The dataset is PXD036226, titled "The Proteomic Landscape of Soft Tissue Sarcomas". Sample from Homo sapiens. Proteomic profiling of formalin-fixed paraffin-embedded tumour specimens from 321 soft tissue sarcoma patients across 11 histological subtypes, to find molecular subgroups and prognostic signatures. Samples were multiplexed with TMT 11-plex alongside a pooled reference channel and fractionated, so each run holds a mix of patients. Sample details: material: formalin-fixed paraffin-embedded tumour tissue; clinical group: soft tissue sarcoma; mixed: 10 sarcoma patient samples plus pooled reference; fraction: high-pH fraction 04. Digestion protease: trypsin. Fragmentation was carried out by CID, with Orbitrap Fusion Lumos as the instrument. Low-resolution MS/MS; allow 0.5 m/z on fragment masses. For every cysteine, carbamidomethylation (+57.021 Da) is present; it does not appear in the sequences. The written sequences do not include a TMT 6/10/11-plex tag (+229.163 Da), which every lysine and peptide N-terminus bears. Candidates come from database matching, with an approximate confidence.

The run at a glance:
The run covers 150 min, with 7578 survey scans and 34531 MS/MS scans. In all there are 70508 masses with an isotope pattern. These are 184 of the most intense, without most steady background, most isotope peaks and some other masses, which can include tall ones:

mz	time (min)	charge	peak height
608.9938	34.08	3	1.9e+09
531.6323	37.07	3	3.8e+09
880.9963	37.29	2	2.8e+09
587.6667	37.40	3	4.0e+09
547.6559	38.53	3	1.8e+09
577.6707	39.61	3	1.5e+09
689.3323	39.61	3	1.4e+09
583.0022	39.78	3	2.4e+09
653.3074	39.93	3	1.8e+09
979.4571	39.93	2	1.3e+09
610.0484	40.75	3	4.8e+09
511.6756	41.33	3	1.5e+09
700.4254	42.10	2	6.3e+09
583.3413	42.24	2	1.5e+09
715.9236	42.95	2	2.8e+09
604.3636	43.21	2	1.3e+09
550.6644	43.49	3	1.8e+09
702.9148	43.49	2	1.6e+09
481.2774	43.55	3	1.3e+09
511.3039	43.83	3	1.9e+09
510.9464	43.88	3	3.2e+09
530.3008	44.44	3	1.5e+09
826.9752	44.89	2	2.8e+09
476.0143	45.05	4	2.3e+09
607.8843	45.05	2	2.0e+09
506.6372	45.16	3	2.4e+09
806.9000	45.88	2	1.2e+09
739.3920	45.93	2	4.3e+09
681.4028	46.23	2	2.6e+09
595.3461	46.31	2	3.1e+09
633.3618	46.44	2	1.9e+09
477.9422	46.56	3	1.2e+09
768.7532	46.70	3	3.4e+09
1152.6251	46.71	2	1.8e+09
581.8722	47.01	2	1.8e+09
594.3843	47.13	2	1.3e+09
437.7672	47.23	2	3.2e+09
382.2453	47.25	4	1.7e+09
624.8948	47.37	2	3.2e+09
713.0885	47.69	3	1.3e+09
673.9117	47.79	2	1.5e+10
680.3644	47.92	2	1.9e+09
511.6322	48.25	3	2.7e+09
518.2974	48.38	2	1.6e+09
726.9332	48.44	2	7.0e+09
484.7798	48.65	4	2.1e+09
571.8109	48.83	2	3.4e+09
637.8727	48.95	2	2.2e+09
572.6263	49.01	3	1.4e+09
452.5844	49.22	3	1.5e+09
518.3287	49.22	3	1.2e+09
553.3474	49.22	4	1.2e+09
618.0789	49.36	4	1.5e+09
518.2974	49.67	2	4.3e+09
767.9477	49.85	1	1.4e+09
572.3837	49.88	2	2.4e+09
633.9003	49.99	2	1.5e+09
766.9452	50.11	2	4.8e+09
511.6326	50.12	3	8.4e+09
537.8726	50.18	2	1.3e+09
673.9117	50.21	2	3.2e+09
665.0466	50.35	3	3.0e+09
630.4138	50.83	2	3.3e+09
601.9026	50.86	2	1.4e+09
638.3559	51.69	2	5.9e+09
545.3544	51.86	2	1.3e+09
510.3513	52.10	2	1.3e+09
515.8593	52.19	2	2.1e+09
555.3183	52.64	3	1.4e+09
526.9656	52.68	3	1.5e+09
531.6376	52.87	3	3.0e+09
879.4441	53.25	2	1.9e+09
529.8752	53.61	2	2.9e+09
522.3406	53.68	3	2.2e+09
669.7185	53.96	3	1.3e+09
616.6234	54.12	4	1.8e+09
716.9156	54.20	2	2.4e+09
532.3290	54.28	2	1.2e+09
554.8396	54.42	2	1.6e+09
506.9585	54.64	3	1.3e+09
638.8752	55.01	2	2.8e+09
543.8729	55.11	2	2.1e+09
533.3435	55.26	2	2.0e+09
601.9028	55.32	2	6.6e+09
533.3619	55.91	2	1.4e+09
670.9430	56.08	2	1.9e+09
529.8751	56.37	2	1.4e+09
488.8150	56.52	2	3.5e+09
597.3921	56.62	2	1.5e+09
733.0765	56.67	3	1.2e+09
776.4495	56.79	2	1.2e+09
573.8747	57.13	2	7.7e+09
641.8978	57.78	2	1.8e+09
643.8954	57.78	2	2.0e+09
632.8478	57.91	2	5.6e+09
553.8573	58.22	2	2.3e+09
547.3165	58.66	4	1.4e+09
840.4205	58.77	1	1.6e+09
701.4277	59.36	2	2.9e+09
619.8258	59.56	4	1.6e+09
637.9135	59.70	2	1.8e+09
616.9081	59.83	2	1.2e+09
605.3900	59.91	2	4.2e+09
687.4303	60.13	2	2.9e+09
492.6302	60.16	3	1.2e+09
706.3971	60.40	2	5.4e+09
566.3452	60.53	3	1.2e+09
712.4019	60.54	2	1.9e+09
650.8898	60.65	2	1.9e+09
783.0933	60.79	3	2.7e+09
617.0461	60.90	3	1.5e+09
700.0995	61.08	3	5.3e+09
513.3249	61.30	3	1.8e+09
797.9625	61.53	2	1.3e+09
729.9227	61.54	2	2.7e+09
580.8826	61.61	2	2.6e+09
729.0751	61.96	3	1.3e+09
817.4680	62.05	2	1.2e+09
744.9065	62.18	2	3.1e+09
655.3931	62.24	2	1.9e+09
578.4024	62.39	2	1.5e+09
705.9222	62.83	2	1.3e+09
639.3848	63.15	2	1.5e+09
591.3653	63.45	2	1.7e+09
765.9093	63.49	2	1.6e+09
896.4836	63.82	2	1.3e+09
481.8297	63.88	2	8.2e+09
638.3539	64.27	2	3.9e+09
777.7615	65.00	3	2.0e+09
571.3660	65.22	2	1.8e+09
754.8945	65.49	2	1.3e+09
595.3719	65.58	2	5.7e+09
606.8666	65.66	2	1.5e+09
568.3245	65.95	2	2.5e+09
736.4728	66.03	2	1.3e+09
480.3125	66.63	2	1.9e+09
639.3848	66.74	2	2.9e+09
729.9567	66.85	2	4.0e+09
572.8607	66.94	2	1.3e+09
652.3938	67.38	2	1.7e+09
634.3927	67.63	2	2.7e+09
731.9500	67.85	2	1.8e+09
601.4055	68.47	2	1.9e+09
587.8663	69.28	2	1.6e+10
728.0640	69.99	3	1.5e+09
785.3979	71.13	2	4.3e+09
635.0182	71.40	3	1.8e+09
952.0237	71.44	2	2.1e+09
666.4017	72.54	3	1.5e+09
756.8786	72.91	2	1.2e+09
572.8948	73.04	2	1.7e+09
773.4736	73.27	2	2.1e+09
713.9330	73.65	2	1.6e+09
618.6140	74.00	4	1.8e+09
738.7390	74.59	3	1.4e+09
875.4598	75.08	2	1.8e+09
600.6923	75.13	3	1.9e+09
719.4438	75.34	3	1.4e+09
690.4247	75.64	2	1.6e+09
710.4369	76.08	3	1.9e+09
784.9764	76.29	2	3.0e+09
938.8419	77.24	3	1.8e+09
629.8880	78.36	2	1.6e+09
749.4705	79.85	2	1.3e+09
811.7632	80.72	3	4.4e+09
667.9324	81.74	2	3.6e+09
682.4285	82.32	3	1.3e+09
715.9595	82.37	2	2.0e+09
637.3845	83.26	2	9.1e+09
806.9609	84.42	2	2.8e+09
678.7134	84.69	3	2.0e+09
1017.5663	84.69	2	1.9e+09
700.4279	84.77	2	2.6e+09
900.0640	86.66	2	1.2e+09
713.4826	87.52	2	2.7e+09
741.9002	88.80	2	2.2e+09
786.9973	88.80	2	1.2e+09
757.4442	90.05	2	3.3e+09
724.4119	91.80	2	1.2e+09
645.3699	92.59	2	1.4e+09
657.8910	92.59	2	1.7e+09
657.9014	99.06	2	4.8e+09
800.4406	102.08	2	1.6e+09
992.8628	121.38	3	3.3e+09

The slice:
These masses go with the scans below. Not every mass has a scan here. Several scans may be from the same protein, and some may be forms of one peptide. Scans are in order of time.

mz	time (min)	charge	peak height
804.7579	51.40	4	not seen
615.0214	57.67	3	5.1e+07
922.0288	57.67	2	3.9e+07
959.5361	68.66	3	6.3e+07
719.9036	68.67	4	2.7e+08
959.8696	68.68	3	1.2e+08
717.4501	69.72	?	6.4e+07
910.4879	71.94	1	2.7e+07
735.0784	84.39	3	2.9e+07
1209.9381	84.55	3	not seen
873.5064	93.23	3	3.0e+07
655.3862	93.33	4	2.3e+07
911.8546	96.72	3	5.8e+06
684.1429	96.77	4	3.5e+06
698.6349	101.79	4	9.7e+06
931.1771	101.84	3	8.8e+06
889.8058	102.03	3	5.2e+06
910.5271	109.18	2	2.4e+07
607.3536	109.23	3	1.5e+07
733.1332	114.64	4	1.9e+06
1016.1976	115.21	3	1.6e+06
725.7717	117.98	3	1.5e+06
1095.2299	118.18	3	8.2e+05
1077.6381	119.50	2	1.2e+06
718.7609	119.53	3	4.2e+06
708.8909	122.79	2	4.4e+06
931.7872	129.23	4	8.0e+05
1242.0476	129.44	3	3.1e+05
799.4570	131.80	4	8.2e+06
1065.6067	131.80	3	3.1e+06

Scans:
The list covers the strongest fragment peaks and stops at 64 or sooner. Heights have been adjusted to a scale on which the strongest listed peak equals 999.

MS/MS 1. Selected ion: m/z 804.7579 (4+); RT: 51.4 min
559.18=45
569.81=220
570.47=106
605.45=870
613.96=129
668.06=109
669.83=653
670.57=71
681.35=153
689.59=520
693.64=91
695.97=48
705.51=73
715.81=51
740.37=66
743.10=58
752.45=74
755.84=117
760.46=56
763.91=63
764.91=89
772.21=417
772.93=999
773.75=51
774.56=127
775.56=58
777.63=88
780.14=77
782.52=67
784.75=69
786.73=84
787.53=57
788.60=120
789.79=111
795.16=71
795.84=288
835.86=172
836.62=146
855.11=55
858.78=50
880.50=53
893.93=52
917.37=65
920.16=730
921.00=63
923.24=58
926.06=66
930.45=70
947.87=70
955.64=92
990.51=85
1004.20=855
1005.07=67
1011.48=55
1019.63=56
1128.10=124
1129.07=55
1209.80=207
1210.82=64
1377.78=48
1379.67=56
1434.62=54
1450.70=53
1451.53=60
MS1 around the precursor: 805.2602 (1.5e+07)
Candidates:
  KPVAAAAAAPAPAPAPAPAPAPAKPK 0.98
From: Myosin light chain 1/3, skeletal muscle isoform (MYL1, P05976)
Fragment annotation:
| m/z | ion |
|---|---|
| 668.06 | y(9) 2+ |
| 835.86 | y(13) 2+ |
| 920.16 | y(15) 2+ |
| 613.96 | y(15) 3+ |
| 955.64 | y(16) 2+ |
| 1004.20 | y(17) 2+ |
| 669.83 | y(17) 3+ |
| 693.64 | y(18) 3+ |
| 569.81 | b(8) 2+ |
| 1209.80 | b(9) |
| 605.45 | b(9) 2+ |
| 1377.78 | b(11) |
| 689.59 | b(11) 2+ |
| 990.51 | b(18) 2+ |
| 1210.82 | b(9) isotope |

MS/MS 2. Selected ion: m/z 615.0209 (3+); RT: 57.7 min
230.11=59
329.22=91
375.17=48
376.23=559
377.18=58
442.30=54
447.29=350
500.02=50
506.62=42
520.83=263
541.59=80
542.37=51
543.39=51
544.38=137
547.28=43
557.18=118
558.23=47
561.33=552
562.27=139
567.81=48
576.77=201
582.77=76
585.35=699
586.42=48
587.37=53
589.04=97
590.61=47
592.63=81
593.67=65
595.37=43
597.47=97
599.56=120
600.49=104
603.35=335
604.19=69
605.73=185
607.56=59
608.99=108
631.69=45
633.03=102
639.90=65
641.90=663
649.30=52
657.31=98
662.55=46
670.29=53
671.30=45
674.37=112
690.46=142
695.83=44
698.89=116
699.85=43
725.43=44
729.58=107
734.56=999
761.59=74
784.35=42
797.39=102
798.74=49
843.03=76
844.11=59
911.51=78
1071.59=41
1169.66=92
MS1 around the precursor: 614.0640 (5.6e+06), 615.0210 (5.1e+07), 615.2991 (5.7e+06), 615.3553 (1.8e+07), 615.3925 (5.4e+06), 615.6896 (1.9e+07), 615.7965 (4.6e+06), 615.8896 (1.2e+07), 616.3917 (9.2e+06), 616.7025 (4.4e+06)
Candidates:
  VLGNPSNEELNAK 0.99
From: Myosin light chain 1/3, skeletal muscle isoform (MYL1, P05976)
Fragment annotation:
| m/z | ion |
|---|---|
| 376.23 | y(1) |
| 447.29 | y(2) |
| 561.33 | y(3) |
| 674.37 | y(4) |
| 329.22 | b(1) |
| 442.30 | b(2) |
| 797.39 | b(6) |
| 911.51 | b(7) |
| 520.83 | b(8) 2+ |
| 1169.66 | b(9) |
| 585.35 | b(9) 2+ |
| 641.90 | b(10) 2+ |
| 698.89 | b(11) 2+ |
| 734.56 | b(12) 2+ |
| 543.39 | y(3)-H2O |
| 544.38 | y(3)-NH3 |
| 657.31 | y(4)-NH3 |
| 595.37 | b(4)-H2O |
| 633.03 | b(10)-H2O 2+ |
| 725.43 | b(12)-H2O 2+ |
| 576.77 | b(9)-H2O 2+ or b(9)-NH3 2+ |
| 608.99 | p-H2O 3+ |
| 377.18 | y(1) isotope |
| 562.27 | y(3) isotope |

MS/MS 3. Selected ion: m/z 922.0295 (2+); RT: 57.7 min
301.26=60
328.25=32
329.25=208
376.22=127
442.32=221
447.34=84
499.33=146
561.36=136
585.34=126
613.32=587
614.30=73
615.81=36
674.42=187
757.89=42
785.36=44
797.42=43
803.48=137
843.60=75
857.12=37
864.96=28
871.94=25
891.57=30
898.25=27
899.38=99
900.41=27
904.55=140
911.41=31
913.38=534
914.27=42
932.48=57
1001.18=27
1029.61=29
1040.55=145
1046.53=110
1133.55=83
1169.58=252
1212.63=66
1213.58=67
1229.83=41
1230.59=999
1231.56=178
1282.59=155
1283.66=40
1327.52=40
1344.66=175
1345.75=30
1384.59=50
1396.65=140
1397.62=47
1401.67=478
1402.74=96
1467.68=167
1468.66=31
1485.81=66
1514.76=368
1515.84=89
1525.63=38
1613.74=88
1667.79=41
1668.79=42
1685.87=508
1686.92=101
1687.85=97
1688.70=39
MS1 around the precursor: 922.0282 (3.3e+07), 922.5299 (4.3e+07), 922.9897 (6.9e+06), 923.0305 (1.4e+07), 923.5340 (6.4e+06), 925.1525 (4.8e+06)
The same neutral mass as scan 2, at another charge and at about the same time. The peaks in common include that scan's b(2), b(6), b(7), b(9), y(1), y(2), y(3) and y(4).
Candidates:
  VLGNPSNEELNAK 0.99
From: Myosin light chain 1/3, skeletal muscle isoform (MYL1, P05976)
Fragment annotation:
| m/z | ion |
|---|---|
| 376.22 | y(1) |
| 447.34 | y(2) |
| 561.36 | y(3) |
| 674.42 | y(4) |
| 803.48 | y(5) |
| 932.48 | y(6) |
| 1046.53 | y(7) |
| 1133.55 | y(8) |
| 1230.59 | y(9) |
| 615.81 | y(9) 2+ |
| 1344.66 | y(10) |
| 1401.67 | y(11) |
| 1514.76 | y(12) |
| 757.89 | y(12) 2+ |
| 329.25 | b(1) |
| 442.32 | b(2) |
| 499.33 | b(3) |
| 613.32 | b(4) |
| 797.42 | b(6) |
| 911.41 | b(7) |
| 1040.55 | b(8) |
| 1169.58 | b(9) |
| 1282.59 | b(10) |
| 1396.65 | b(11) |
| 1467.68 | b(12) |
| 785.36 | y(5)-H2O |
| 1029.61 | y(7)-NH3 |
| 1212.63 | y(9)-H2O |
| 1213.58 | y(9)-NH3 |
| 1384.59 | y(11)-NH3 |
| 301.26 | a(1) |
| 585.34 | a(4) |
| 913.38 | p-H2O 2+ |
| 614.30 | b(4) isotope |
| 1231.56 | y(9) isotope |
| 1283.66 | b(10) isotope |
| 1345.75 | y(10) isotope |
| 1397.62 | b(11) isotope |
| 1402.74 | y(11) isotope |
| 1468.66 | b(12) isotope |
| 1515.84 | y(12) isotope |

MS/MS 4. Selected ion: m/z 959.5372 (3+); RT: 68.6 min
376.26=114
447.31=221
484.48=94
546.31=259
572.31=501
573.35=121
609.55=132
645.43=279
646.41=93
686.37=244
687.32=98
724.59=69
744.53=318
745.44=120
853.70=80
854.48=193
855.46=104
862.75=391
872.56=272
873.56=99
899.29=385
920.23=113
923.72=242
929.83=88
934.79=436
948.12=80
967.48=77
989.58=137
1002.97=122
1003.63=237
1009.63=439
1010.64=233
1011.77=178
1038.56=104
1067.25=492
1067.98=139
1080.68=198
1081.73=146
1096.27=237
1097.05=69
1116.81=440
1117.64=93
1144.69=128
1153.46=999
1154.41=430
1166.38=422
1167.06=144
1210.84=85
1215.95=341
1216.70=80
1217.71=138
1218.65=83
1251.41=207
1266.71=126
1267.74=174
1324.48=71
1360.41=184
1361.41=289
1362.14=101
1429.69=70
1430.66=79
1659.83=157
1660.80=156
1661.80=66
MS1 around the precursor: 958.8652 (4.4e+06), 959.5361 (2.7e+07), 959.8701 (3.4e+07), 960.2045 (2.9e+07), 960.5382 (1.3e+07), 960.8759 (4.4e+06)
Candidates:
  NIDNPALADIYTEHAHQVVVAK 0.99
From: WD repeat-containing protein 1 (WDR1, O75083)
Fragment annotation:
| m/z | ion |
|---|---|
| 376.26 | y(1) |
| 447.31 | y(2) |
| 546.31 | y(3) |
| 645.43 | y(4) |
| 744.53 | y(5) |
| 872.56 | y(6) |
| 1009.63 | y(7) |
| 1080.68 | y(8) |
| 1217.71 | y(9) |
| 609.55 | y(9) 2+ |
| 724.59 | y(11) 2+ |
| 862.75 | y(13) 2+ |
| 920.23 | y(14) 2+ |
| 1096.27 | y(18) 2+ |
| 1210.84 | y(20) 2+ |
| 572.31 | b(3) |
| 686.37 | b(4) |
| 854.48 | b(6) |
| 967.48 | b(7) |
| 484.48 | b(7) 2+ |
| 1038.56 | b(8) |
| 1266.71 | b(10) |
| 1429.69 | b(11) |
| 1659.83 | b(13) |
| 899.29 | b(14) 2+ |
| 934.79 | b(15) 2+ |
| 1002.97 | b(16) 2+ |
| 1067.25 | b(17) 2+ |
| 1116.81 | b(18) 2+ |
| 1166.38 | b(19) 2+ |
| 1215.95 | b(20) 2+ |
| 1251.41 | b(21) 2+ |
| 853.70 | y(13)-H2O 2+ |
| 1153.46 | y(19) 2+ or b(9) |
| 573.35 | b(3) isotope |
| 646.41 | y(4) isotope |
| 687.32 | b(4) isotope |
| 745.44 | y(5) isotope |
| 855.46 | b(6) isotope |
| 873.56 | y(6) isotope |
| 1010.64 | y(7) isotope |
| 1081.73 | y(8) isotope |
| 1218.65 | y(9) isotope |
| 1660.80 | b(13) isotope |

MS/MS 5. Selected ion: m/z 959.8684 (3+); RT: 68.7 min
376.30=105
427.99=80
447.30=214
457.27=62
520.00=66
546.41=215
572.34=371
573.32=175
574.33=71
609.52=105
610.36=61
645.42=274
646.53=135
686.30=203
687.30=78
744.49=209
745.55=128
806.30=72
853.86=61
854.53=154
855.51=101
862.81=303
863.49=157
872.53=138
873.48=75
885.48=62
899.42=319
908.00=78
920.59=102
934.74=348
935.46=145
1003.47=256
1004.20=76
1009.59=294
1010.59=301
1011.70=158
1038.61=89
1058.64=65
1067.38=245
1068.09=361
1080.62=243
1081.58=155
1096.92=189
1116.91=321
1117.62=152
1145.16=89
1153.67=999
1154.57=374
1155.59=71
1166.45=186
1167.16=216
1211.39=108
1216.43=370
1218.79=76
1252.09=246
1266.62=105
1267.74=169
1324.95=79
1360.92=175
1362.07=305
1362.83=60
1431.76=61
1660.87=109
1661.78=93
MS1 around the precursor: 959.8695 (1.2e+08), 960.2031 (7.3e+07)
Candidates: unassigned

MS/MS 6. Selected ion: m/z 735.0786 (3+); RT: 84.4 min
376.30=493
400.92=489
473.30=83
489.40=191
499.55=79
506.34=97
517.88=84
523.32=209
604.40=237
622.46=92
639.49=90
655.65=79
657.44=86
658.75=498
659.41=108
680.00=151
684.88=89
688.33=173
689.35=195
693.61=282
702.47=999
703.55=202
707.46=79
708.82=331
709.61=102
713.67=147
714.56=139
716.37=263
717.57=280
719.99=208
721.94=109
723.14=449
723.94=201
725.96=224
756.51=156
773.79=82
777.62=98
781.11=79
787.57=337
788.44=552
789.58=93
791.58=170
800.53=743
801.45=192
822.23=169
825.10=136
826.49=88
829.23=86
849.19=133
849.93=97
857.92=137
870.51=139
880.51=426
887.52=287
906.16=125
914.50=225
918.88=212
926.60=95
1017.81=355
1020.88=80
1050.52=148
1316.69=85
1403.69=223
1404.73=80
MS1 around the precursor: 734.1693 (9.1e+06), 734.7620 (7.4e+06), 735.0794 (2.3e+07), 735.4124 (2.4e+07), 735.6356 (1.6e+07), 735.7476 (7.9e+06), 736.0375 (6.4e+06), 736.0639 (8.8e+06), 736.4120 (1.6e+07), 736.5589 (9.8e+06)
Candidates: no confident match

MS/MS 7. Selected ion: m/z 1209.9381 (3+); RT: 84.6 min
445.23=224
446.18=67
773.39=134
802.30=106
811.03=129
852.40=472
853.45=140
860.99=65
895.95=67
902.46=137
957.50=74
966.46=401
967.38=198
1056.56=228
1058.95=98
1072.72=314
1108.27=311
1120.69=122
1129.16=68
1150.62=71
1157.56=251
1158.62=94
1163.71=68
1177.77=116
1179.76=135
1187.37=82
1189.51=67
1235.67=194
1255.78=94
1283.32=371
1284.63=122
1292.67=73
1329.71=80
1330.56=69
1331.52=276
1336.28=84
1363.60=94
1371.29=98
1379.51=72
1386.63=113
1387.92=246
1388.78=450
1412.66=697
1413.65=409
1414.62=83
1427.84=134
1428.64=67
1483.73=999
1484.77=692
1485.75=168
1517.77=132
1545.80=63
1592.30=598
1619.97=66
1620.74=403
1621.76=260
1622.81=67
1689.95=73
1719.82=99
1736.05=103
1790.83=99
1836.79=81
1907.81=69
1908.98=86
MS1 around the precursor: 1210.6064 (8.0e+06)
Candidates:
  CFSIDNPGYEPEVVAVHPGGDTVAIGGVDGNVR as its M+1 isotope 0.50
  CFSIDN(deam)PGYEPEVVAVHPGGDTVAIGGVDGNVR 0.25
  none of these 0.25
A deamidated peptide is hard to tell from a heavier isotope of the unmodified one.
From: WD repeat-containing protein 1 (WDR1, O75083), if the peptide is right
Fragment annotation for the first candidate:
| m/z | ion |
|---|---|
| 445.23 | y(4) |
| 773.39 | y(8) |
| 957.50 | y(10) |
| 1056.56 | y(11) |
| 1157.56 | y(12) |
| 1329.71 | y(14) |
| 1386.63 | y(15) |
| 1483.73 | y(16) |
| 1620.74 | y(17) |
| 811.03 | y(17) 2+ |
| 1719.82 | y(18) |
| 1790.83 | y(19) |
| 895.95 | y(19) 2+ |
| 1108.27 | y(23) 2+ |
| 1331.52 | y(27) 2+ |
| 1387.92 | y(28) 2+ |
| 1545.80 | y(31) 2+ |
| 852.40 | b(5) |
| 966.46 | b(6) |
| 1412.66 | b(10) |
| 1836.79 | b(14) |
| 1907.81 | b(15) |
| 1072.72 | b(17) 2+ |
| 1235.67 | b(21) 2+ |
| 1371.29 | b(24) 2+ |
| 1427.84 | b(25) 2+ |
| 1163.71 | y(24)-H2O 2+ |
| 446.18 | y(4) isotope |
| 853.45 | b(5) isotope |
| 967.38 | b(6) isotope |
| 1158.62 | y(12) isotope |
| 1330.56 | y(14) isotope |
| 1413.65 | b(10) isotope |
| 1621.76 | y(17) isotope |
| 1908.98 | b(15) isotope |

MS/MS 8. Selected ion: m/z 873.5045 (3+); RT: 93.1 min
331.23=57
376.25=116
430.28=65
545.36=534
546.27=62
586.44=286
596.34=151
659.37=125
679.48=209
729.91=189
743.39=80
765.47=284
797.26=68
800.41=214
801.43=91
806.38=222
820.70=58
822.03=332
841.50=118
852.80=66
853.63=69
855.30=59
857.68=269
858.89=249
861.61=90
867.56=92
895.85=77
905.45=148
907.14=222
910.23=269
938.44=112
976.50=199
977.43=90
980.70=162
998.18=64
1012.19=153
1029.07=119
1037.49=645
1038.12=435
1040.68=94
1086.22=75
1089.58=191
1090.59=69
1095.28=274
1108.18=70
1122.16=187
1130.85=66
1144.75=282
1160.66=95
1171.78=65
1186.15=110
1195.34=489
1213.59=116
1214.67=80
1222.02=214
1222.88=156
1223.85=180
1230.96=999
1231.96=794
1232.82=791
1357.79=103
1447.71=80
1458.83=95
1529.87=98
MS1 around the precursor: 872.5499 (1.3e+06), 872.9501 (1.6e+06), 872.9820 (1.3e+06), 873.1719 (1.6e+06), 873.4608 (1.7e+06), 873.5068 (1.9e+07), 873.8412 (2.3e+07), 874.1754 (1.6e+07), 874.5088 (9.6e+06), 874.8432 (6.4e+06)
Candidates:
  TVDNFVALATGE(me)KGFGYK 0.85
  none of these 0.15
From: Peptidyl-prolyl cis-trans isomerase B (PPIB, P23284)
Fragment annotation:
| m/z | ion |
|---|---|
| 376.25 | y(1) |
| 596.34 | y(3) |
| 743.39 | y(4) |
| 800.41 | y(5) |
| 1357.79 | y(8) |
| 679.48 | y(8) 2+ |
| 1458.83 | y(9) |
| 729.91 | y(9) 2+ |
| 1529.87 | y(10) |
| 765.47 | y(10) 2+ |
| 822.03 | y(11) 2+ |
| 857.68 | y(12) 2+ |
| 907.14 | y(13) 2+ |
| 980.70 | y(14) 2+ |
| 1037.49 | y(15) 2+ |
| 1095.28 | y(16) 2+ |
| 1144.75 | y(17) 2+ |
| 331.23 | b(1) |
| 430.28 | b(2) |
| 545.36 | b(3) |
| 659.37 | b(4) |
| 806.38 | b(5) |
| 905.45 | b(6) |
| 976.50 | b(7) |
| 1089.58 | b(8) |
| 1160.66 | b(9) |
| 910.23 | b(13) 2+ |
| 938.44 | b(14) 2+ |
| 1012.19 | b(15) 2+ |
| 1040.68 | b(16) 2+ |
| 1122.16 | b(17) 2+ |
| 1086.22 | y(16)-H2O 2+ |
| 1029.07 | y(15)-NH3 2+ or y(15)-H2O 2+ |
| 867.56 | p-H2O 3+ |
| 546.27 | b(3) isotope |
| 801.43 | y(5) isotope |
| 977.43 | b(7) isotope |
| 1090.59 | b(8) isotope |

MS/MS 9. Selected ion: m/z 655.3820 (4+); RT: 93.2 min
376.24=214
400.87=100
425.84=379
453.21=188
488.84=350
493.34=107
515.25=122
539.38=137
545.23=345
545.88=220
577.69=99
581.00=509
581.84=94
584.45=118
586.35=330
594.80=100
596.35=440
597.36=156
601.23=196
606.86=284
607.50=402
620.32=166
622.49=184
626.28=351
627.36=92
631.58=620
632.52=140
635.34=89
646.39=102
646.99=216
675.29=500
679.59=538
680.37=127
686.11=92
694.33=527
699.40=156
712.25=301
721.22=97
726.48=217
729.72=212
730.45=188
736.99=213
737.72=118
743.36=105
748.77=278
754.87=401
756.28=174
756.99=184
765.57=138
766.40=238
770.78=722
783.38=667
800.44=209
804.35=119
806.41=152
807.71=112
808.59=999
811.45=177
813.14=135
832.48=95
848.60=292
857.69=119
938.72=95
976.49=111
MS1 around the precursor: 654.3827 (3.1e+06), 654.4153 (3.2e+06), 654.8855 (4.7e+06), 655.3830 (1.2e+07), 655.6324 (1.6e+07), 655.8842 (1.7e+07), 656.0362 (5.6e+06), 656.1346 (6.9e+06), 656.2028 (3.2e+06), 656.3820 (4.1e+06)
Same neutral mass as scan 8, at another charge and at about the same time. Recurring here: scan 8's b(14) 2+, y(1), y(3), y(4), y(5), y(8) 2+, y(10) 2+ and y(12) 2+.
Candidates:
  TVDNFVALATGE(me)KGFGYK 0.85
  none of these 0.15
From: Peptidyl-prolyl cis-trans isomerase B (PPIB, P23284)
Fragment annotation:
| m/z | ion |
|---|---|
| 376.24 | y(1) |
| 539.38 | y(2) |
| 596.35 | y(3) |
| 743.36 | y(4) |
| 800.44 | y(5) |
| 679.59 | y(8) 2+ |
| 765.57 | y(10) 2+ |
| 857.69 | y(12) 2+ |
| 545.23 | b(3) |
| 806.41 | b(5) |
| 976.49 | b(7) |
| 581.00 | b(9) 2+ |
| 631.58 | b(10) 2+ |
| 938.72 | b(14) 2+ |
| 597.36 | y(3) isotope |

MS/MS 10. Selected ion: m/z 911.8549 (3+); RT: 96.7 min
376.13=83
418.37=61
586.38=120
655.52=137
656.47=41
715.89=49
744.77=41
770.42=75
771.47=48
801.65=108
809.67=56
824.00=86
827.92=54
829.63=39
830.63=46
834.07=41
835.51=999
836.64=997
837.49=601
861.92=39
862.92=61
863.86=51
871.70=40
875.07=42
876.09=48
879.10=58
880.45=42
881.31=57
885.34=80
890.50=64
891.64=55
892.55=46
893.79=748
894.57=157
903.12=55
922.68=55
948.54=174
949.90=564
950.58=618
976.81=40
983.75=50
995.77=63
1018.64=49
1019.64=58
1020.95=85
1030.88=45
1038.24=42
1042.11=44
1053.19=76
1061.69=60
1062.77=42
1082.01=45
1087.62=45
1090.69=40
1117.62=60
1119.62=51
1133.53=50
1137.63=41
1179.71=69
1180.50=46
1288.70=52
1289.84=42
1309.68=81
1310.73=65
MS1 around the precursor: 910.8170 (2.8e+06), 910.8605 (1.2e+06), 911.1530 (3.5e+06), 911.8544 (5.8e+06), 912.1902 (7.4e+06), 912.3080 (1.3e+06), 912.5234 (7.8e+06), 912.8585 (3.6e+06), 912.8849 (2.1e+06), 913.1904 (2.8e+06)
Candidates:
  LAATPSPGASQVYEALLPQYAK 0.90
From: Xylulose kinase (XYLB, O75191)
Fragment annotation:
| m/z | ion |
|---|---|
| 376.13 | y(1) |
| 835.51 | y(5) |
| 948.54 | y(6) |
| 1061.69 | y(7) |
| 586.38 | b(4) |
| 770.42 | b(6) |
| 1309.68 | b(12) |
| 655.52 | b(12) 2+ |
| 801.65 | b(14) 2+ |
| 893.79 | b(16) 2+ |
| 949.90 | b(17) 2+ |
| 1179.71 | b(21) 2+ |
| 771.47 | b(6) isotope |
| 1310.73 | b(12) isotope |

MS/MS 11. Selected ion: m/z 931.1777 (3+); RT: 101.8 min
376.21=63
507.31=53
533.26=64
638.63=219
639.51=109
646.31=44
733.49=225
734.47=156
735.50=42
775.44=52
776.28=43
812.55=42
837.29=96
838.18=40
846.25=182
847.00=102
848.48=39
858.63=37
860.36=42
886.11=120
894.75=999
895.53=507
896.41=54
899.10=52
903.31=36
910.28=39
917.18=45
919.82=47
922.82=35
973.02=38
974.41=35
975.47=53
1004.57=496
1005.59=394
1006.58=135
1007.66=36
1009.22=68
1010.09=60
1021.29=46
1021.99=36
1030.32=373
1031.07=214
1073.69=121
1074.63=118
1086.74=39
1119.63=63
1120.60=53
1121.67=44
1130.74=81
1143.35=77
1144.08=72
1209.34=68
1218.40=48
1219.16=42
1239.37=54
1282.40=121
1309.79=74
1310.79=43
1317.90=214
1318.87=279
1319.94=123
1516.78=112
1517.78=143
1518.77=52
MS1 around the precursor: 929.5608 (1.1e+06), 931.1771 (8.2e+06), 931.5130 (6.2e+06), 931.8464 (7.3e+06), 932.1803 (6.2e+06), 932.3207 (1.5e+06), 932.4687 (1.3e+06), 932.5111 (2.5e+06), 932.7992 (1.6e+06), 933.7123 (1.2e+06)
Candidates:
  SSEIEQAVQSLDRN(deam)GVDLLMK 0.98
From: Actin-related protein 2/3 complex subunit 5-like protein (ARPC5L, Q9BPX5)
Fragment annotation:
| m/z | ion |
|---|---|
| 507.31 | y(2) |
| 733.49 | y(4) |
| 848.48 | y(5) |
| 1004.57 | y(7) |
| 1119.63 | y(8) |
| 638.63 | y(9) 2+ |
| 1009.22 | y(16) 2+ |
| 533.26 | b(3) |
| 646.31 | b(4) |
| 775.44 | b(5) |
| 903.31 | b(6) |
| 974.41 | b(7) |
| 1516.78 | b(12) |
| 837.29 | b(13) 2+ |
| 894.75 | b(14) 2+ |
| 1030.32 | b(17) 2+ |
| 1086.74 | b(18) 2+ |
| 1143.35 | b(19) 2+ |
| 1073.69 | y(17) 2+ or b(8) |
| 1005.59 | y(7) isotope |
| 1120.60 | y(8) isotope |

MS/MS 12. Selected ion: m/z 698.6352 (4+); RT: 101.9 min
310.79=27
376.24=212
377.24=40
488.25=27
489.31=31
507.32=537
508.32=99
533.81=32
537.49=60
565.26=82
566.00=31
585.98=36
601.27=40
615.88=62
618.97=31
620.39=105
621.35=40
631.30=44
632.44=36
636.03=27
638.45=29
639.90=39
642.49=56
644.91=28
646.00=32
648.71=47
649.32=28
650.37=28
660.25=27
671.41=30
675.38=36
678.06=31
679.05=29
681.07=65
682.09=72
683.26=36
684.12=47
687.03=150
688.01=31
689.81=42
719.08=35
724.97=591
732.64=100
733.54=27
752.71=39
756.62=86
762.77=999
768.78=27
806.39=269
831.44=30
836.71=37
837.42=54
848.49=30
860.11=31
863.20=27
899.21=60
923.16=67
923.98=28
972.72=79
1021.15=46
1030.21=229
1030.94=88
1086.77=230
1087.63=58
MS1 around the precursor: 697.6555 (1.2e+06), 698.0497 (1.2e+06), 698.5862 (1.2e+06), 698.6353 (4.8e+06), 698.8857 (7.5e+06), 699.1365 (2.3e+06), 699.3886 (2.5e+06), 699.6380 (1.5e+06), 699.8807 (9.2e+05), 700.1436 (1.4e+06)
The same neutral mass as scan 11, in a different charge state and at about the same time. Recurring here: scan 11's b(17) 2+, b(18) 2+, y(2) and y(5).
Candidates:
  SSEIEQAVQSLDRN(deam)GVDLLMK 0.90
From: Actin-related protein 2/3 complex subunit 5-like protein (ARPC5L, Q9BPX5)
Fragment annotation:
| m/z | ion |
|---|---|
| 376.24 | y(1) |
| 507.32 | y(2) |
| 620.39 | y(3) |
| 848.49 | y(5) |
| 860.11 | y(13) 2+ |
| 1030.21 | b(17) 2+ |
| 1086.77 | b(18) 2+ |
| 687.03 | y(10)-H2O 2+ |
| 377.24 | y(1) isotope |
| 508.32 | y(2) isotope |
| 621.35 | y(3) isotope |

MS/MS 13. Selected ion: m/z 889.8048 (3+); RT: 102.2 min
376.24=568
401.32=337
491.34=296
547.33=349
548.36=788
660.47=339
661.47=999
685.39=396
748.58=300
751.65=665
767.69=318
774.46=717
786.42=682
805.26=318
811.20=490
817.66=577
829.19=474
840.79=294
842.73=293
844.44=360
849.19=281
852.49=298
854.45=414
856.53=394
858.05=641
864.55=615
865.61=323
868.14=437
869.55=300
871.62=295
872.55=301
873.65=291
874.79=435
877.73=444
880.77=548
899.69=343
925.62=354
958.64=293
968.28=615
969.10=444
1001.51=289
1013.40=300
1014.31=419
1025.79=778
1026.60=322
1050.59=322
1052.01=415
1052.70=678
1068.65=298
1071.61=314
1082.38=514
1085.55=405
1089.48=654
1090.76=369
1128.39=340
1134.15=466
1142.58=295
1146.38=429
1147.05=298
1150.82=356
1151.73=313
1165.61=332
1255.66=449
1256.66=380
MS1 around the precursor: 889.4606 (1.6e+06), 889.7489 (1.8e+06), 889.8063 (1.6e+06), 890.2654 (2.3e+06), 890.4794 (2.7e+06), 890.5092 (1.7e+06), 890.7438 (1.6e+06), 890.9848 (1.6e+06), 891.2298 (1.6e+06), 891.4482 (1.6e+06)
Candidates:
  FGAVFLWDSGSSVGEITGHN(deam)K 0.98
From: WD repeat-containing protein 1 (WDR1, O75083)
Fragment annotation:
| m/z | ion |
|---|---|
| 376.24 | y(1) |
| 491.34 | y(2) |
| 685.39 | y(4) |
| 786.42 | y(5) |
| 899.69 | y(6) |
| 1085.55 | y(8) |
| 1082.38 | y(18) 2+ |
| 864.55 | b(6) |
| 1050.59 | b(7) |
| 1165.61 | b(8) |
| 1089.48 | b(19) 2+ |
| 1147.05 | b(20) 2+ |
| 1068.65 | y(8)-NH3 |
| 865.61 | b(6) isotope |

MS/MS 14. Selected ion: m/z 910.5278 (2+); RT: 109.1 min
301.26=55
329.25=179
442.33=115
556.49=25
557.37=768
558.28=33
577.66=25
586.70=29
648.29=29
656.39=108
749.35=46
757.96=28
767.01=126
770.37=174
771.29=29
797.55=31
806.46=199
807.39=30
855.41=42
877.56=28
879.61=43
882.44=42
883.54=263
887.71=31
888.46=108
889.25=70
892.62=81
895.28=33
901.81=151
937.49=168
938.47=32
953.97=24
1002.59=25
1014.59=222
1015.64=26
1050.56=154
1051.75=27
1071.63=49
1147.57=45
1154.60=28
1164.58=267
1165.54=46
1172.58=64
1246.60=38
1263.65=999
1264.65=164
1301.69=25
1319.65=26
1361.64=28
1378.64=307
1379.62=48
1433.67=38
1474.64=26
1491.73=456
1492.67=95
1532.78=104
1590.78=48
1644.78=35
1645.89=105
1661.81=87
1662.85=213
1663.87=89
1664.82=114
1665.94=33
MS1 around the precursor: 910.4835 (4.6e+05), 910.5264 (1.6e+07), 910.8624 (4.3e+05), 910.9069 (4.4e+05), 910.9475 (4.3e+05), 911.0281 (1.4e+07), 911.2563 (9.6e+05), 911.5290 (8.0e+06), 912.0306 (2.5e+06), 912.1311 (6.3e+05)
Candidates:
  VLDVNLMGTFNVIR 0.99
From: 3-hydroxyacyl-CoA dehydrogenase type-2 (HSD17B10, Q99714)
Fragment annotation:
| m/z | ion |
|---|---|
| 648.29 | y(5) |
| 749.35 | y(6) |
| 806.46 | y(7) |
| 937.49 | y(8) |
| 1050.56 | y(9) |
| 1164.58 | y(10) |
| 1263.65 | y(11) |
| 1378.64 | y(12) |
| 1491.73 | y(13) |
| 329.25 | b(1) |
| 442.33 | b(2) |
| 557.37 | b(3) |
| 656.39 | b(4) |
| 770.37 | b(5) |
| 883.54 | b(6) |
| 1014.59 | b(7) |
| 1071.63 | b(8) |
| 1172.58 | b(9) |
| 1319.65 | b(10) |
| 1433.67 | b(11) |
| 1532.78 | b(12) |
| 1645.89 | b(13) |
| 1147.57 | y(10)-NH3 |
| 1246.60 | y(11)-NH3 |
| 1361.64 | y(12)-NH3 |
| 1154.60 | b(9)-H2O |
| 1301.69 | b(10)-H2O |
| 301.26 | a(1) |
| 901.81 | p-H2O 2+ |
| 558.28 | b(3) isotope |
| 771.29 | b(5) isotope |
| 807.39 | y(7) isotope |
| 938.47 | y(8) isotope |
| 1015.64 | b(7) isotope |
| 1051.75 | y(9) isotope |
| 1165.54 | y(10) isotope |
| 1264.65 | y(11) isotope |
| 1379.62 | y(12) isotope |
| 1492.67 | y(13) isotope |

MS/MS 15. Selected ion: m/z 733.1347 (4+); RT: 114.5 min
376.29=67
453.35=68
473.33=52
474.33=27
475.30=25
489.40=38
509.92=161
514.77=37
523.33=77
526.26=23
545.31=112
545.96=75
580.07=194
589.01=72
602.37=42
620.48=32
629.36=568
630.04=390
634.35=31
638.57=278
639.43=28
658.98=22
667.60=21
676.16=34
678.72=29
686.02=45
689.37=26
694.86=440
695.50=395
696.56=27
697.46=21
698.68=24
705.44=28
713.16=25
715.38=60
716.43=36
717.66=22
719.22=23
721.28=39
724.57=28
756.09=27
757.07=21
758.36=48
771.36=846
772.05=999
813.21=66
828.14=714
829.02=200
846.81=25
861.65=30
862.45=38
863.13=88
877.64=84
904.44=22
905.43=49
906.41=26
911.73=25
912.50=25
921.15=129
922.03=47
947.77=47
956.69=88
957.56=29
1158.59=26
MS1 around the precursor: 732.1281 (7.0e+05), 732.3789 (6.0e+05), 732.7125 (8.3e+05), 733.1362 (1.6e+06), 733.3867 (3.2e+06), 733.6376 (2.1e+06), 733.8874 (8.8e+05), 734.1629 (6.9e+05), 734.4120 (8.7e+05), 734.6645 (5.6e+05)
Candidates:
  DADVQFLASVLPPDTDPAFFEHLR 0.90
From: Nicotinate phosphoribosyltransferase (NAPRT, Q6XQN6)
Fragment annotation:
| m/z | ion |
|---|---|
| 771.36 | y(13) 2+ |
| 828.14 | y(14) 2+ |
| 877.64 | y(15) 2+ |
| 921.15 | y(16) 2+ |
| 956.69 | y(17) 2+ |
| 758.36 | b(5) |
| 905.43 | b(6) |
| 509.92 | b(7) 2+ |
| 545.31 | b(8) 2+ |
| 1158.59 | b(9)-H2O |
| 906.41 | b(6) isotope |

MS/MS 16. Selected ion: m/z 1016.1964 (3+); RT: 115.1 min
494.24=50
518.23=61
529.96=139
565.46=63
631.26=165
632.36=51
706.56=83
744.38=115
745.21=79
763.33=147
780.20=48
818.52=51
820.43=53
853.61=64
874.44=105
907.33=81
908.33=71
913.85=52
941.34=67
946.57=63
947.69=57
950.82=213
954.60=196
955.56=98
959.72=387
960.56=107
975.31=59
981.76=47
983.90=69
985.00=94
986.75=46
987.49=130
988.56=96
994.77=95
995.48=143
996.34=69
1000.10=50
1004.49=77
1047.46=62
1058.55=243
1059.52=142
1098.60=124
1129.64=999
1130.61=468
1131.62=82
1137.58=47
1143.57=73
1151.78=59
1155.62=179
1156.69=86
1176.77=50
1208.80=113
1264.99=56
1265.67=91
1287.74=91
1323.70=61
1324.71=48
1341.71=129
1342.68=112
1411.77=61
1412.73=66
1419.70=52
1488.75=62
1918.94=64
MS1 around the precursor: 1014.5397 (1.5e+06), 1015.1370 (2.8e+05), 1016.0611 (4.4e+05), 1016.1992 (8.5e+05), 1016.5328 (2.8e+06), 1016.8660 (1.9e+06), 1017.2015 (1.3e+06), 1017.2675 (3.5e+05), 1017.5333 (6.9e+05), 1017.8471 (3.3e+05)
Candidates:
  ELGCGGALAAPGGAFFGEGSGPIILDDLR 0.99
From: Soluble scavenger receptor cysteine-rich domain-containing protein SSC5D (SSC5D, A1L4H1)
Fragment annotation:
| m/z | ion |
|---|---|
| 518.23 | y(4) |
| 631.26 | y(5) |
| 744.38 | y(6) |
| 954.60 | y(8) |
| 1098.60 | y(10) |
| 1155.62 | y(11) |
| 1341.71 | y(13) |
| 1488.75 | y(14) |
| 818.52 | y(15) 2+ |
| 959.72 | y(19) 2+ |
| 995.48 | y(20) 2+ |
| 874.44 | b(7) |
| 987.49 | b(8) |
| 494.24 | b(8) 2+ |
| 1058.55 | b(9) |
| 529.96 | b(9) 2+ |
| 1129.64 | b(10) |
| 1411.77 | b(14) |
| 706.56 | b(14) 2+ |
| 853.61 | b(16) 2+ |
| 946.57 | b(18) 2+ |
| 1047.46 | b(21) 2+ |
| 1208.80 | b(24) 2+ |
| 1137.58 | y(11)-H2O |
| 1323.70 | y(13)-H2O |
| 632.36 | y(5) isotope |
| 955.56 | y(8) isotope |
| 988.56 | b(8) isotope |
| 1059.52 | b(9) isotope |
| 1130.61 | b(10) isotope |
| 1156.69 | y(11) isotope |
| 1342.68 | y(13) isotope |
| 1412.73 | b(14) isotope |

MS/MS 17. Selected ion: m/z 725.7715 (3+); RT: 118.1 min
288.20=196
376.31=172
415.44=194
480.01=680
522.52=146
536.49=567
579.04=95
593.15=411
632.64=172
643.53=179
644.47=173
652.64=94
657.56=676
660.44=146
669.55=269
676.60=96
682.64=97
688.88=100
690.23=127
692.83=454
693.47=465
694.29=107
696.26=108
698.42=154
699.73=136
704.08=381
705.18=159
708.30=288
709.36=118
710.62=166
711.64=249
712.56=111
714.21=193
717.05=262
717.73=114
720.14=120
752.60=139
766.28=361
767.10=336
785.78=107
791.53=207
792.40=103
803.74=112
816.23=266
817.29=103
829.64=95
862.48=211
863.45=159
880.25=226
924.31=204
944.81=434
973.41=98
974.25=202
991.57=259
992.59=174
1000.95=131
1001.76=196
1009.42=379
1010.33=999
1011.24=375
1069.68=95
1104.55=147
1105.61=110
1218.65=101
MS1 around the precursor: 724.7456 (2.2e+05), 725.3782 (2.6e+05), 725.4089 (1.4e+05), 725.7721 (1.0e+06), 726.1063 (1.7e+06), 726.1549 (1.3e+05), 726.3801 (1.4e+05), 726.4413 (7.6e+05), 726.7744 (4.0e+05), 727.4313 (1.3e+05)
Candidates:
  VKE(me)EIIEAFVQELR 0.85
  VKEE(me)IIEAFVQELR 0.05
The peaks do not settle the modification site.
From: Vasodilator-stimulated phosphoprotein (VASP, P50552)
Fragment annotation for the first candidate:
| m/z | ion |
|---|---|
| 288.20 | y(2) |
| 791.53 | y(6) |
| 862.48 | y(7) |
| 991.57 | y(8) |
| 1104.55 | y(9) |
| 924.31 | y(13) 2+ |
| 829.64 | b(3) |
| 415.44 | b(3) 2+ |
| 480.01 | b(4) 2+ |
| 536.49 | b(5) 2+ |
| 593.15 | b(6) 2+ |
| 657.56 | b(7) 2+ |
| 692.83 | b(8) 2+ |
| 766.28 | b(9) 2+ |
| 816.23 | b(10) 2+ |
| 880.25 | b(11) 2+ |
| 944.81 | b(12) 2+ |
| 669.55 | b(2)-NH3 |
| 720.14 | p-H2O 3+ |
| 792.40 | y(6) isotope |
| 992.59 | y(8) isotope |
| 1105.61 | y(9) isotope |

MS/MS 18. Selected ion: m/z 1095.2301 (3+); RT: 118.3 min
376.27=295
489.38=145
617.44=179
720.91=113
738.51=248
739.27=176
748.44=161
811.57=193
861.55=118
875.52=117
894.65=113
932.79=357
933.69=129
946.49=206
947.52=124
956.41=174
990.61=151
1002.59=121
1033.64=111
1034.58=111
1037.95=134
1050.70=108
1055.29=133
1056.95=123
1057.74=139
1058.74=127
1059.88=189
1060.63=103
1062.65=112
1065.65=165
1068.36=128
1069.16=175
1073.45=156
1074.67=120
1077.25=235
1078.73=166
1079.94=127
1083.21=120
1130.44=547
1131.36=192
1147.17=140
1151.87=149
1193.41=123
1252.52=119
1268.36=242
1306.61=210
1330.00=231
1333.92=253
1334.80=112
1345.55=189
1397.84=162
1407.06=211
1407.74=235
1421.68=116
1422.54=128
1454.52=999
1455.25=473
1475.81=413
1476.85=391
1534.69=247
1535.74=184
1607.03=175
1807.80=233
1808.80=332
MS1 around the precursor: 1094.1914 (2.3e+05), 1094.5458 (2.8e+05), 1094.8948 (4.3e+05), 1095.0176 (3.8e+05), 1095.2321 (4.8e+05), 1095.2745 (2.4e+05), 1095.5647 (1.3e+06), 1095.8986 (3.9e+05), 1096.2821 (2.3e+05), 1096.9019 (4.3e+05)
Candidates:
  ACIEN(deam)GASCIDISGEPQFLELMQLK as its M+1 isotope 0.90
From: Saccharopine dehydrogenase-like oxidoreductase (SCCPDH, Q8NBX0)
Fragment annotation:
| m/z | ion |
|---|---|
| 376.27 | y(1) |
| 489.38 | y(2) |
| 617.44 | y(3) |
| 748.44 | y(4) |
| 861.55 | y(5) |
| 990.61 | y(6) |
| 1475.81 | y(10) |
| 738.51 | y(10) 2+ |
| 946.49 | b(7) |
| 1193.41 | b(9) |
| 1306.61 | b(10) |
| 1421.68 | b(11) |
| 1534.69 | b(12) |
| 811.57 | b(13) 2+ |
| 1807.80 | b(15) |
| 1147.17 | b(19) 2+ |
| 1268.36 | b(21) 2+ |
| 1333.92 | b(22) 2+ |
| 1397.84 | b(23) 2+ |
| 1454.52 | b(24) 2+ |
| 947.52 | b(7) isotope |
| 1422.54 | b(11) isotope |
| 1476.85 | y(10) isotope |
| 1535.74 | b(12) isotope |

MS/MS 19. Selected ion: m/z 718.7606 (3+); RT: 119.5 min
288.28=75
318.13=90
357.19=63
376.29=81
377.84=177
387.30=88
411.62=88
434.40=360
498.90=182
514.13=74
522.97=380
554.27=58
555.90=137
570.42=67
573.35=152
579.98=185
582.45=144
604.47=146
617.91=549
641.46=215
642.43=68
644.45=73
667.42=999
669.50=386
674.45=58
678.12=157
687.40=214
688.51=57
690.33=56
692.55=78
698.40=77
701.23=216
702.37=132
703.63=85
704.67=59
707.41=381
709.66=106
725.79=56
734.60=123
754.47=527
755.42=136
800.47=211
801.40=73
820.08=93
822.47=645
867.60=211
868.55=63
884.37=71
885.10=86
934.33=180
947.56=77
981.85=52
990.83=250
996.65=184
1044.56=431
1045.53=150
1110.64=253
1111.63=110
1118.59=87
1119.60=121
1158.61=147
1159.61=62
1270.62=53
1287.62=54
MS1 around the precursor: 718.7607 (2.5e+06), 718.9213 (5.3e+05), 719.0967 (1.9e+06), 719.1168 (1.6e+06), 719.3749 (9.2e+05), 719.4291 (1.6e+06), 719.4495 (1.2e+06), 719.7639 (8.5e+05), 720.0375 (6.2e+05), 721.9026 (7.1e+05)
Candidates:
  LVQAIIENPFLNGEVIR 0.99
From: 3-hydroxyacyl-CoA dehydrogenase type-2 (HSD17B10, Q99714)
Fragment annotation:
| m/z | ion |
|---|---|
| 288.28 | y(2) |
| 387.30 | y(3) |
| 573.35 | y(5) |
| 687.40 | y(6) |
| 800.47 | y(7) |
| 947.56 | y(8) |
| 1044.56 | y(9) |
| 522.97 | y(9) 2+ |
| 1158.61 | y(10) |
| 579.98 | y(10) 2+ |
| 1287.62 | y(11) |
| 644.45 | y(11) 2+ |
| 701.23 | y(12) 2+ |
| 570.42 | b(3) |
| 641.46 | b(4) |
| 754.47 | b(5) |
| 377.84 | b(5) 2+ |
| 867.60 | b(6) |
| 434.40 | b(6) 2+ |
| 996.65 | b(7) |
| 498.90 | b(7) 2+ |
| 1110.64 | b(8) |
| 555.90 | b(8) 2+ |
| 604.47 | b(9) 2+ |
| 678.12 | b(10) 2+ |
| 734.60 | b(11) 2+ |
| 820.08 | b(13) 2+ |
| 934.33 | b(15) 2+ |
| 990.83 | b(16) 2+ |
| 1270.62 | y(11)-NH3 |
| 642.43 | b(4) isotope |
| 688.51 | y(6) isotope |
| 755.42 | b(5) isotope |
| 801.40 | y(7) isotope |
| 868.55 | b(6) isotope |
| 1045.53 | y(9) isotope |
| 1111.63 | b(8) isotope |
| 1159.61 | y(10) isotope |

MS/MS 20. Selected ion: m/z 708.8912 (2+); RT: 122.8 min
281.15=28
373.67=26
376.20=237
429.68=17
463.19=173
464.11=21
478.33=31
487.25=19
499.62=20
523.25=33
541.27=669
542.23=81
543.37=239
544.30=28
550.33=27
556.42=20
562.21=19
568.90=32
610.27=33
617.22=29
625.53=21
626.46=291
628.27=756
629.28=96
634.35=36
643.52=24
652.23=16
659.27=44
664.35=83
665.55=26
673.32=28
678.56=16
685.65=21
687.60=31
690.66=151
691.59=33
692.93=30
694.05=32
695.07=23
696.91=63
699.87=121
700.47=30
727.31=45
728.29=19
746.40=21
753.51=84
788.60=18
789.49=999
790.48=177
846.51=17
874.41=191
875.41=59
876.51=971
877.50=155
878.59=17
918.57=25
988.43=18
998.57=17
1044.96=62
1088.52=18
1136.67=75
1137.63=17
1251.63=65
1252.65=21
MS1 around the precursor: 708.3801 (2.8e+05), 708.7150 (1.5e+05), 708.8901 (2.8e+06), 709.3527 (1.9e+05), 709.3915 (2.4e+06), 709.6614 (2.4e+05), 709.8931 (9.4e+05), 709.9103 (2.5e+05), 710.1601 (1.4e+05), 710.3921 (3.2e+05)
Candidates:
  VTIFVSPYDF 0.99
From: Fibulin-7 (FBLN7, Q53RD9)
Fragment annotation:
| m/z | ion |
|---|---|
| 281.15 | y(2) |
| 541.27 | y(4) |
| 628.27 | y(5) |
| 727.31 | y(6) |
| 874.41 | y(7) |
| 543.37 | b(3) |
| 789.49 | b(5) |
| 876.51 | b(6) |
| 1136.67 | b(8) |
| 1251.63 | b(9) |
| 523.25 | y(4)-H2O |
| 610.27 | y(5)-H2O |
| 699.87 | p-H2O 2+ |
| 542.23 | y(4) isotope |
| 544.30 | b(3) isotope |
| 629.28 | y(5) isotope |
| 728.29 | y(6) isotope |
| 790.48 | b(5) isotope |
| 875.41 | y(7) isotope |
| 877.50 | b(6) isotope |
| 1137.63 | b(8) isotope |
| 1252.65 | b(9) isotope |

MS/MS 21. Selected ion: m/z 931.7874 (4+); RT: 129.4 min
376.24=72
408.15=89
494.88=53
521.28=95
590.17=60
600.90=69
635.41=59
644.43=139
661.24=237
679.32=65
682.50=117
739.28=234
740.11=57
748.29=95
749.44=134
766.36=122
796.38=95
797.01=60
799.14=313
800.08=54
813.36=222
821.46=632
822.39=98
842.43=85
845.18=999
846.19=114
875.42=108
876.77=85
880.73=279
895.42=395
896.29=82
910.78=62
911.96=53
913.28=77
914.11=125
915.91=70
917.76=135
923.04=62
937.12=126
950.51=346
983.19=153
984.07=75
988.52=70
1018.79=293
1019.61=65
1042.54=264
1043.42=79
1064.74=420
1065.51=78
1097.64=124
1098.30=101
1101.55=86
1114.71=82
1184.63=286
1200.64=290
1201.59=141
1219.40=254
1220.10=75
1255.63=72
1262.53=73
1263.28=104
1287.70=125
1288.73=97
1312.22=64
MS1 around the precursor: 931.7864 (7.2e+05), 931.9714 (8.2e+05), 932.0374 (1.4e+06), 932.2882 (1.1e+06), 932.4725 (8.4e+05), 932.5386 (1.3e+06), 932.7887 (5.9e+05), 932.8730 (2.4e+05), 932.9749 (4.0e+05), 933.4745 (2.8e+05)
Candidates:
  IMDATNILVSPLVYLYPDIPKEEAFGK 0.90
From: Signal transducer and activator of transcription 3 (STAT3, P40763)
Fragment annotation:
| m/z | ion |
|---|---|
| 376.24 | y(1) |
| 682.50 | y(8) 2+ |
| 739.28 | y(9) 2+ |
| 796.38 | y(10) 2+ |
| 845.18 | y(11) 2+ |
| 983.19 | y(13) 2+ |
| 1064.74 | y(14) 2+ |
| 1219.40 | y(17) 2+ |
| 813.36 | y(17) 3+ |
| 842.43 | y(18) 3+ |
| 1312.22 | y(19) 2+ |
| 950.51 | y(21) 3+ |
| 875.42 | b(6) |
| 988.52 | b(7) |
| 1101.55 | b(8) |
| 1200.64 | b(9) |
| 1287.70 | b(10) |
| 799.14 | b(13) 2+ |
| 880.73 | b(14) 2+ |
| 937.12 | b(15) 2+ |
| 1018.79 | b(16) 2+ |
| 1201.59 | b(9) isotope |
| 1288.73 | b(10) isotope |

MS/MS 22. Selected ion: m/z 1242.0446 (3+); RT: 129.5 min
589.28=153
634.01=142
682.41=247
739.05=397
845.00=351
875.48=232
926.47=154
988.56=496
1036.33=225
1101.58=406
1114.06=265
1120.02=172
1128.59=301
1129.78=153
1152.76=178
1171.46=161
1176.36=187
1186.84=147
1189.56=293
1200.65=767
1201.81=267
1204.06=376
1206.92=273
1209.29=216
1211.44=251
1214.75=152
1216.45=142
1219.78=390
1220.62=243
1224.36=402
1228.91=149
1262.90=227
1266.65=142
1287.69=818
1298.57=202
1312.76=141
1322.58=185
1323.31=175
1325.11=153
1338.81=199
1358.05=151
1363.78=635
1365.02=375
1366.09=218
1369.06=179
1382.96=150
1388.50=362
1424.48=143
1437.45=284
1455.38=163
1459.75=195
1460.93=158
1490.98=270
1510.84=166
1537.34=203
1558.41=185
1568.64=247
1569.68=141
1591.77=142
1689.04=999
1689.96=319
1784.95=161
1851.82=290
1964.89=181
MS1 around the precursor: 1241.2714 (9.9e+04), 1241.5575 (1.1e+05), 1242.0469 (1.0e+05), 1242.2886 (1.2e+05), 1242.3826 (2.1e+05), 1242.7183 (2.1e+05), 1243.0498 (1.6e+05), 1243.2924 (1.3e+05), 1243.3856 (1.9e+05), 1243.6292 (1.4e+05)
The same neutral mass as scan 21, at another charge and at about the same time. The peaks in common include that scan's b(8), b(9), b(10), y(8) 2+, y(9) 2+ and y(11) 2+.
Candidates:
  IMDATNILVSPLVYLYPDIPKEEAFGK 0.99
From: Signal transducer and activator of transcription 3 (STAT3, P40763)
Fragment annotation:
| m/z | ion |
|---|---|
| 1266.65 | y(7) |
| 634.01 | y(7) 2+ |
| 1363.78 | y(8) |
| 682.41 | y(8) 2+ |
| 739.05 | y(9) 2+ |
| 1591.77 | y(10) |
| 1689.04 | y(11) |
| 845.00 | y(11) 2+ |
| 926.47 | y(12) 2+ |
| 1114.06 | y(15) 2+ |
| 1262.90 | y(18) 2+ |
| 1369.06 | y(20) 2+ |
| 1568.64 | y(24) 2+ |
| 589.28 | b(3) |
| 1101.58 | b(8) |
| 1200.65 | b(9) |
| 1287.69 | b(10) |
| 1537.34 | b(23) 2+ |
| 1459.75 | y(9)-NH3 |
| 875.48 | b(6) or y(19) 3+ |
| 988.56 | b(7) or y(22) 3+ |
| 1201.81 | b(9) isotope |
| 1460.93 | y(9)-NH3 isotope |
| 1689.96 | y(11) isotope |

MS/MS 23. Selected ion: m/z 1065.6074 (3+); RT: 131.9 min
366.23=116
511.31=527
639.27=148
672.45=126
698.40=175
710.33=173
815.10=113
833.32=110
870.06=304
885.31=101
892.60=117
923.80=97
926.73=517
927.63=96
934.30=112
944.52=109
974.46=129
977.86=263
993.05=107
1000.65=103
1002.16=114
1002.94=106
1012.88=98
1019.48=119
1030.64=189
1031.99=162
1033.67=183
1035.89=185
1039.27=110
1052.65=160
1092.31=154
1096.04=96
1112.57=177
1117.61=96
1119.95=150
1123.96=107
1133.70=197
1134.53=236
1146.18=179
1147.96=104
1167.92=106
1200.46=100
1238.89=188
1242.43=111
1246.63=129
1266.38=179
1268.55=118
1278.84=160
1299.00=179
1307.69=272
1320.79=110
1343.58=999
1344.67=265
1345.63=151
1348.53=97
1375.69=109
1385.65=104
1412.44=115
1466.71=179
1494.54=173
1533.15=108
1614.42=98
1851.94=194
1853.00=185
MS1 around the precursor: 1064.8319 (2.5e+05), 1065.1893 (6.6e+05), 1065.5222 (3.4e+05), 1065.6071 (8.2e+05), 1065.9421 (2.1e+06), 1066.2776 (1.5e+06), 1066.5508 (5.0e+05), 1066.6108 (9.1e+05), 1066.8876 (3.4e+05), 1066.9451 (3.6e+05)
Candidates:
  GPDAAPFLLGLLTNELPLPSPAAAGAPPAAR 0.90
From: Iron-sulfur cluster assembly factor IBA57, mitochondrial (IBA57, Q5T440)
Fragment annotation:
| m/z | ion |
|---|---|
| 511.31 | y(5) |
| 639.27 | y(7) |
| 710.33 | y(8) |
| 1133.70 | y(13) |
| 1246.63 | y(14) |
| 1343.58 | y(15) |
| 672.45 | y(15) 2+ |
| 1348.53 | y(28) 2+ |
| 885.31 | b(7) |
| 870.06 | b(15) 2+ |
| 1851.94 | b(16) |
| 926.73 | b(16) 2+ |
| 1031.99 | b(18) 2+ |
| 1123.96 | b(20) 2+ |
| 1278.84 | b(24) 2+ |
| 1307.69 | b(25) 2+ |
| 1019.48 | y(12)-NH3 |
| 1033.67 | y(22)-H2O 2+ |
| 366.23 | b(2)-H2O |
| 1344.67 | y(15) isotope |
| 1853.00 | b(16) isotope |

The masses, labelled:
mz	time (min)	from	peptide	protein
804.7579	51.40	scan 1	KPVAAAAAAPAPAPAPAPAPAPAKPK	MYL1
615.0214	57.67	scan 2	VLGNPSNEELNAK	MYL1
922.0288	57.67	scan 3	VLGNPSNEELNAK	MYL1
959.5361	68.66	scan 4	NIDNPALADIYTEHAHQVVVAK	WDR1
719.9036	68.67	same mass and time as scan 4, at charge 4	NIDNPALADIYTEHAHQVVVAK	WDR1
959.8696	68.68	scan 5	unknown	-
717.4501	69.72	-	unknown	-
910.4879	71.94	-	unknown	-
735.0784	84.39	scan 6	unknown	-
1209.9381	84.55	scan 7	CFSIDNPGYEPEVVAVHPGGDTVAIGGVDGNVR as its M+1 isotope (uncertain)	WDR1, if the peptide is right
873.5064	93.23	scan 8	TVDNFVALATGE(me)KGFGYK	PPIB
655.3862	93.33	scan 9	TVDNFVALATGE(me)KGFGYK	PPIB
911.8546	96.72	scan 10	LAATPSPGASQVYEALLPQYAK	XYLB
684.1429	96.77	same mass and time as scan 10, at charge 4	LAATPSPGASQVYEALLPQYAK	XYLB
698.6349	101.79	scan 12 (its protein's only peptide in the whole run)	SSEIEQAVQSLDRN(deam)GVDLLMK	ARPC5L (rests on one peptide)
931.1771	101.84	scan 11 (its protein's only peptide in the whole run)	SSEIEQAVQSLDRN(deam)GVDLLMK	ARPC5L (rests on one peptide)
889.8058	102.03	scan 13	FGAVFLWDSGSSVGEITGHN(deam)K	WDR1
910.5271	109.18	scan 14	VLDVNLMGTFNVIR	HSD17B10
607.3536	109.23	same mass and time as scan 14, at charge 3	VLDVNLMGTFNVIR	HSD17B10
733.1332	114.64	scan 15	DADVQFLASVLPPDTDPAFFEHLR	NAPRT
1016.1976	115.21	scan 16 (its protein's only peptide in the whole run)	ELGCGGALAAPGGAFFGEGSGPIILDDLR	SSC5D (rests on one peptide)
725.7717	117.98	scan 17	VKE(me)EIIEAFVQELR (site uncertain)	VASP
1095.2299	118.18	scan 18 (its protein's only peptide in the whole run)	ACIEN(deam)GASCIDISGEPQFLELMQLK as its M+1 isotope	SCCPDH (rests on one peptide)
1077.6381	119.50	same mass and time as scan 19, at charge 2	LVQAIIENPFLNGEVIR	HSD17B10
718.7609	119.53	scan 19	LVQAIIENPFLNGEVIR	HSD17B10
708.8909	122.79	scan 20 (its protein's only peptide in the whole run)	VTIFVSPYDF	FBLN7 (rests on one peptide)
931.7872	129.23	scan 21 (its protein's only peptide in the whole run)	IMDATNILVSPLVYLYPDIPKEEAFGK	STAT3 (rests on one peptide)
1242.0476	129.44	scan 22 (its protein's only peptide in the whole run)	IMDATNILVSPLVYLYPDIPKEEAFGK	STAT3 (rests on one peptide)
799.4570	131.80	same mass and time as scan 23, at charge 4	GPDAAPFLLGLLTNELPLPSPAAAGAPPAAR	IBA57
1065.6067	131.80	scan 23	GPDAAPFLLGLLTNELPLPSPAAAGAPPAAR	IBA57

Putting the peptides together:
- Scans 1, 2 and 3: 2 peptides of Myosin light chain 1/3, skeletal muscle isoform (MYL1, P05976). These scans cover residues 9-34 and 94-106 of its 194 residues.
- Scans 4 and 13: 2 peptides of WD repeat-containing protein 1 (WDR1, O75083). These scans cover residues 44-65 and 127-147 of its 606 residues. Scan 7 may belong here too.
- Scans 14 and 19: 2 peptides of 3-hydroxyacyl-CoA dehydrogenase type-2 (HSD17B10, Q99714). These scans cover residues 117-130 and 236-252 of its 261 residues.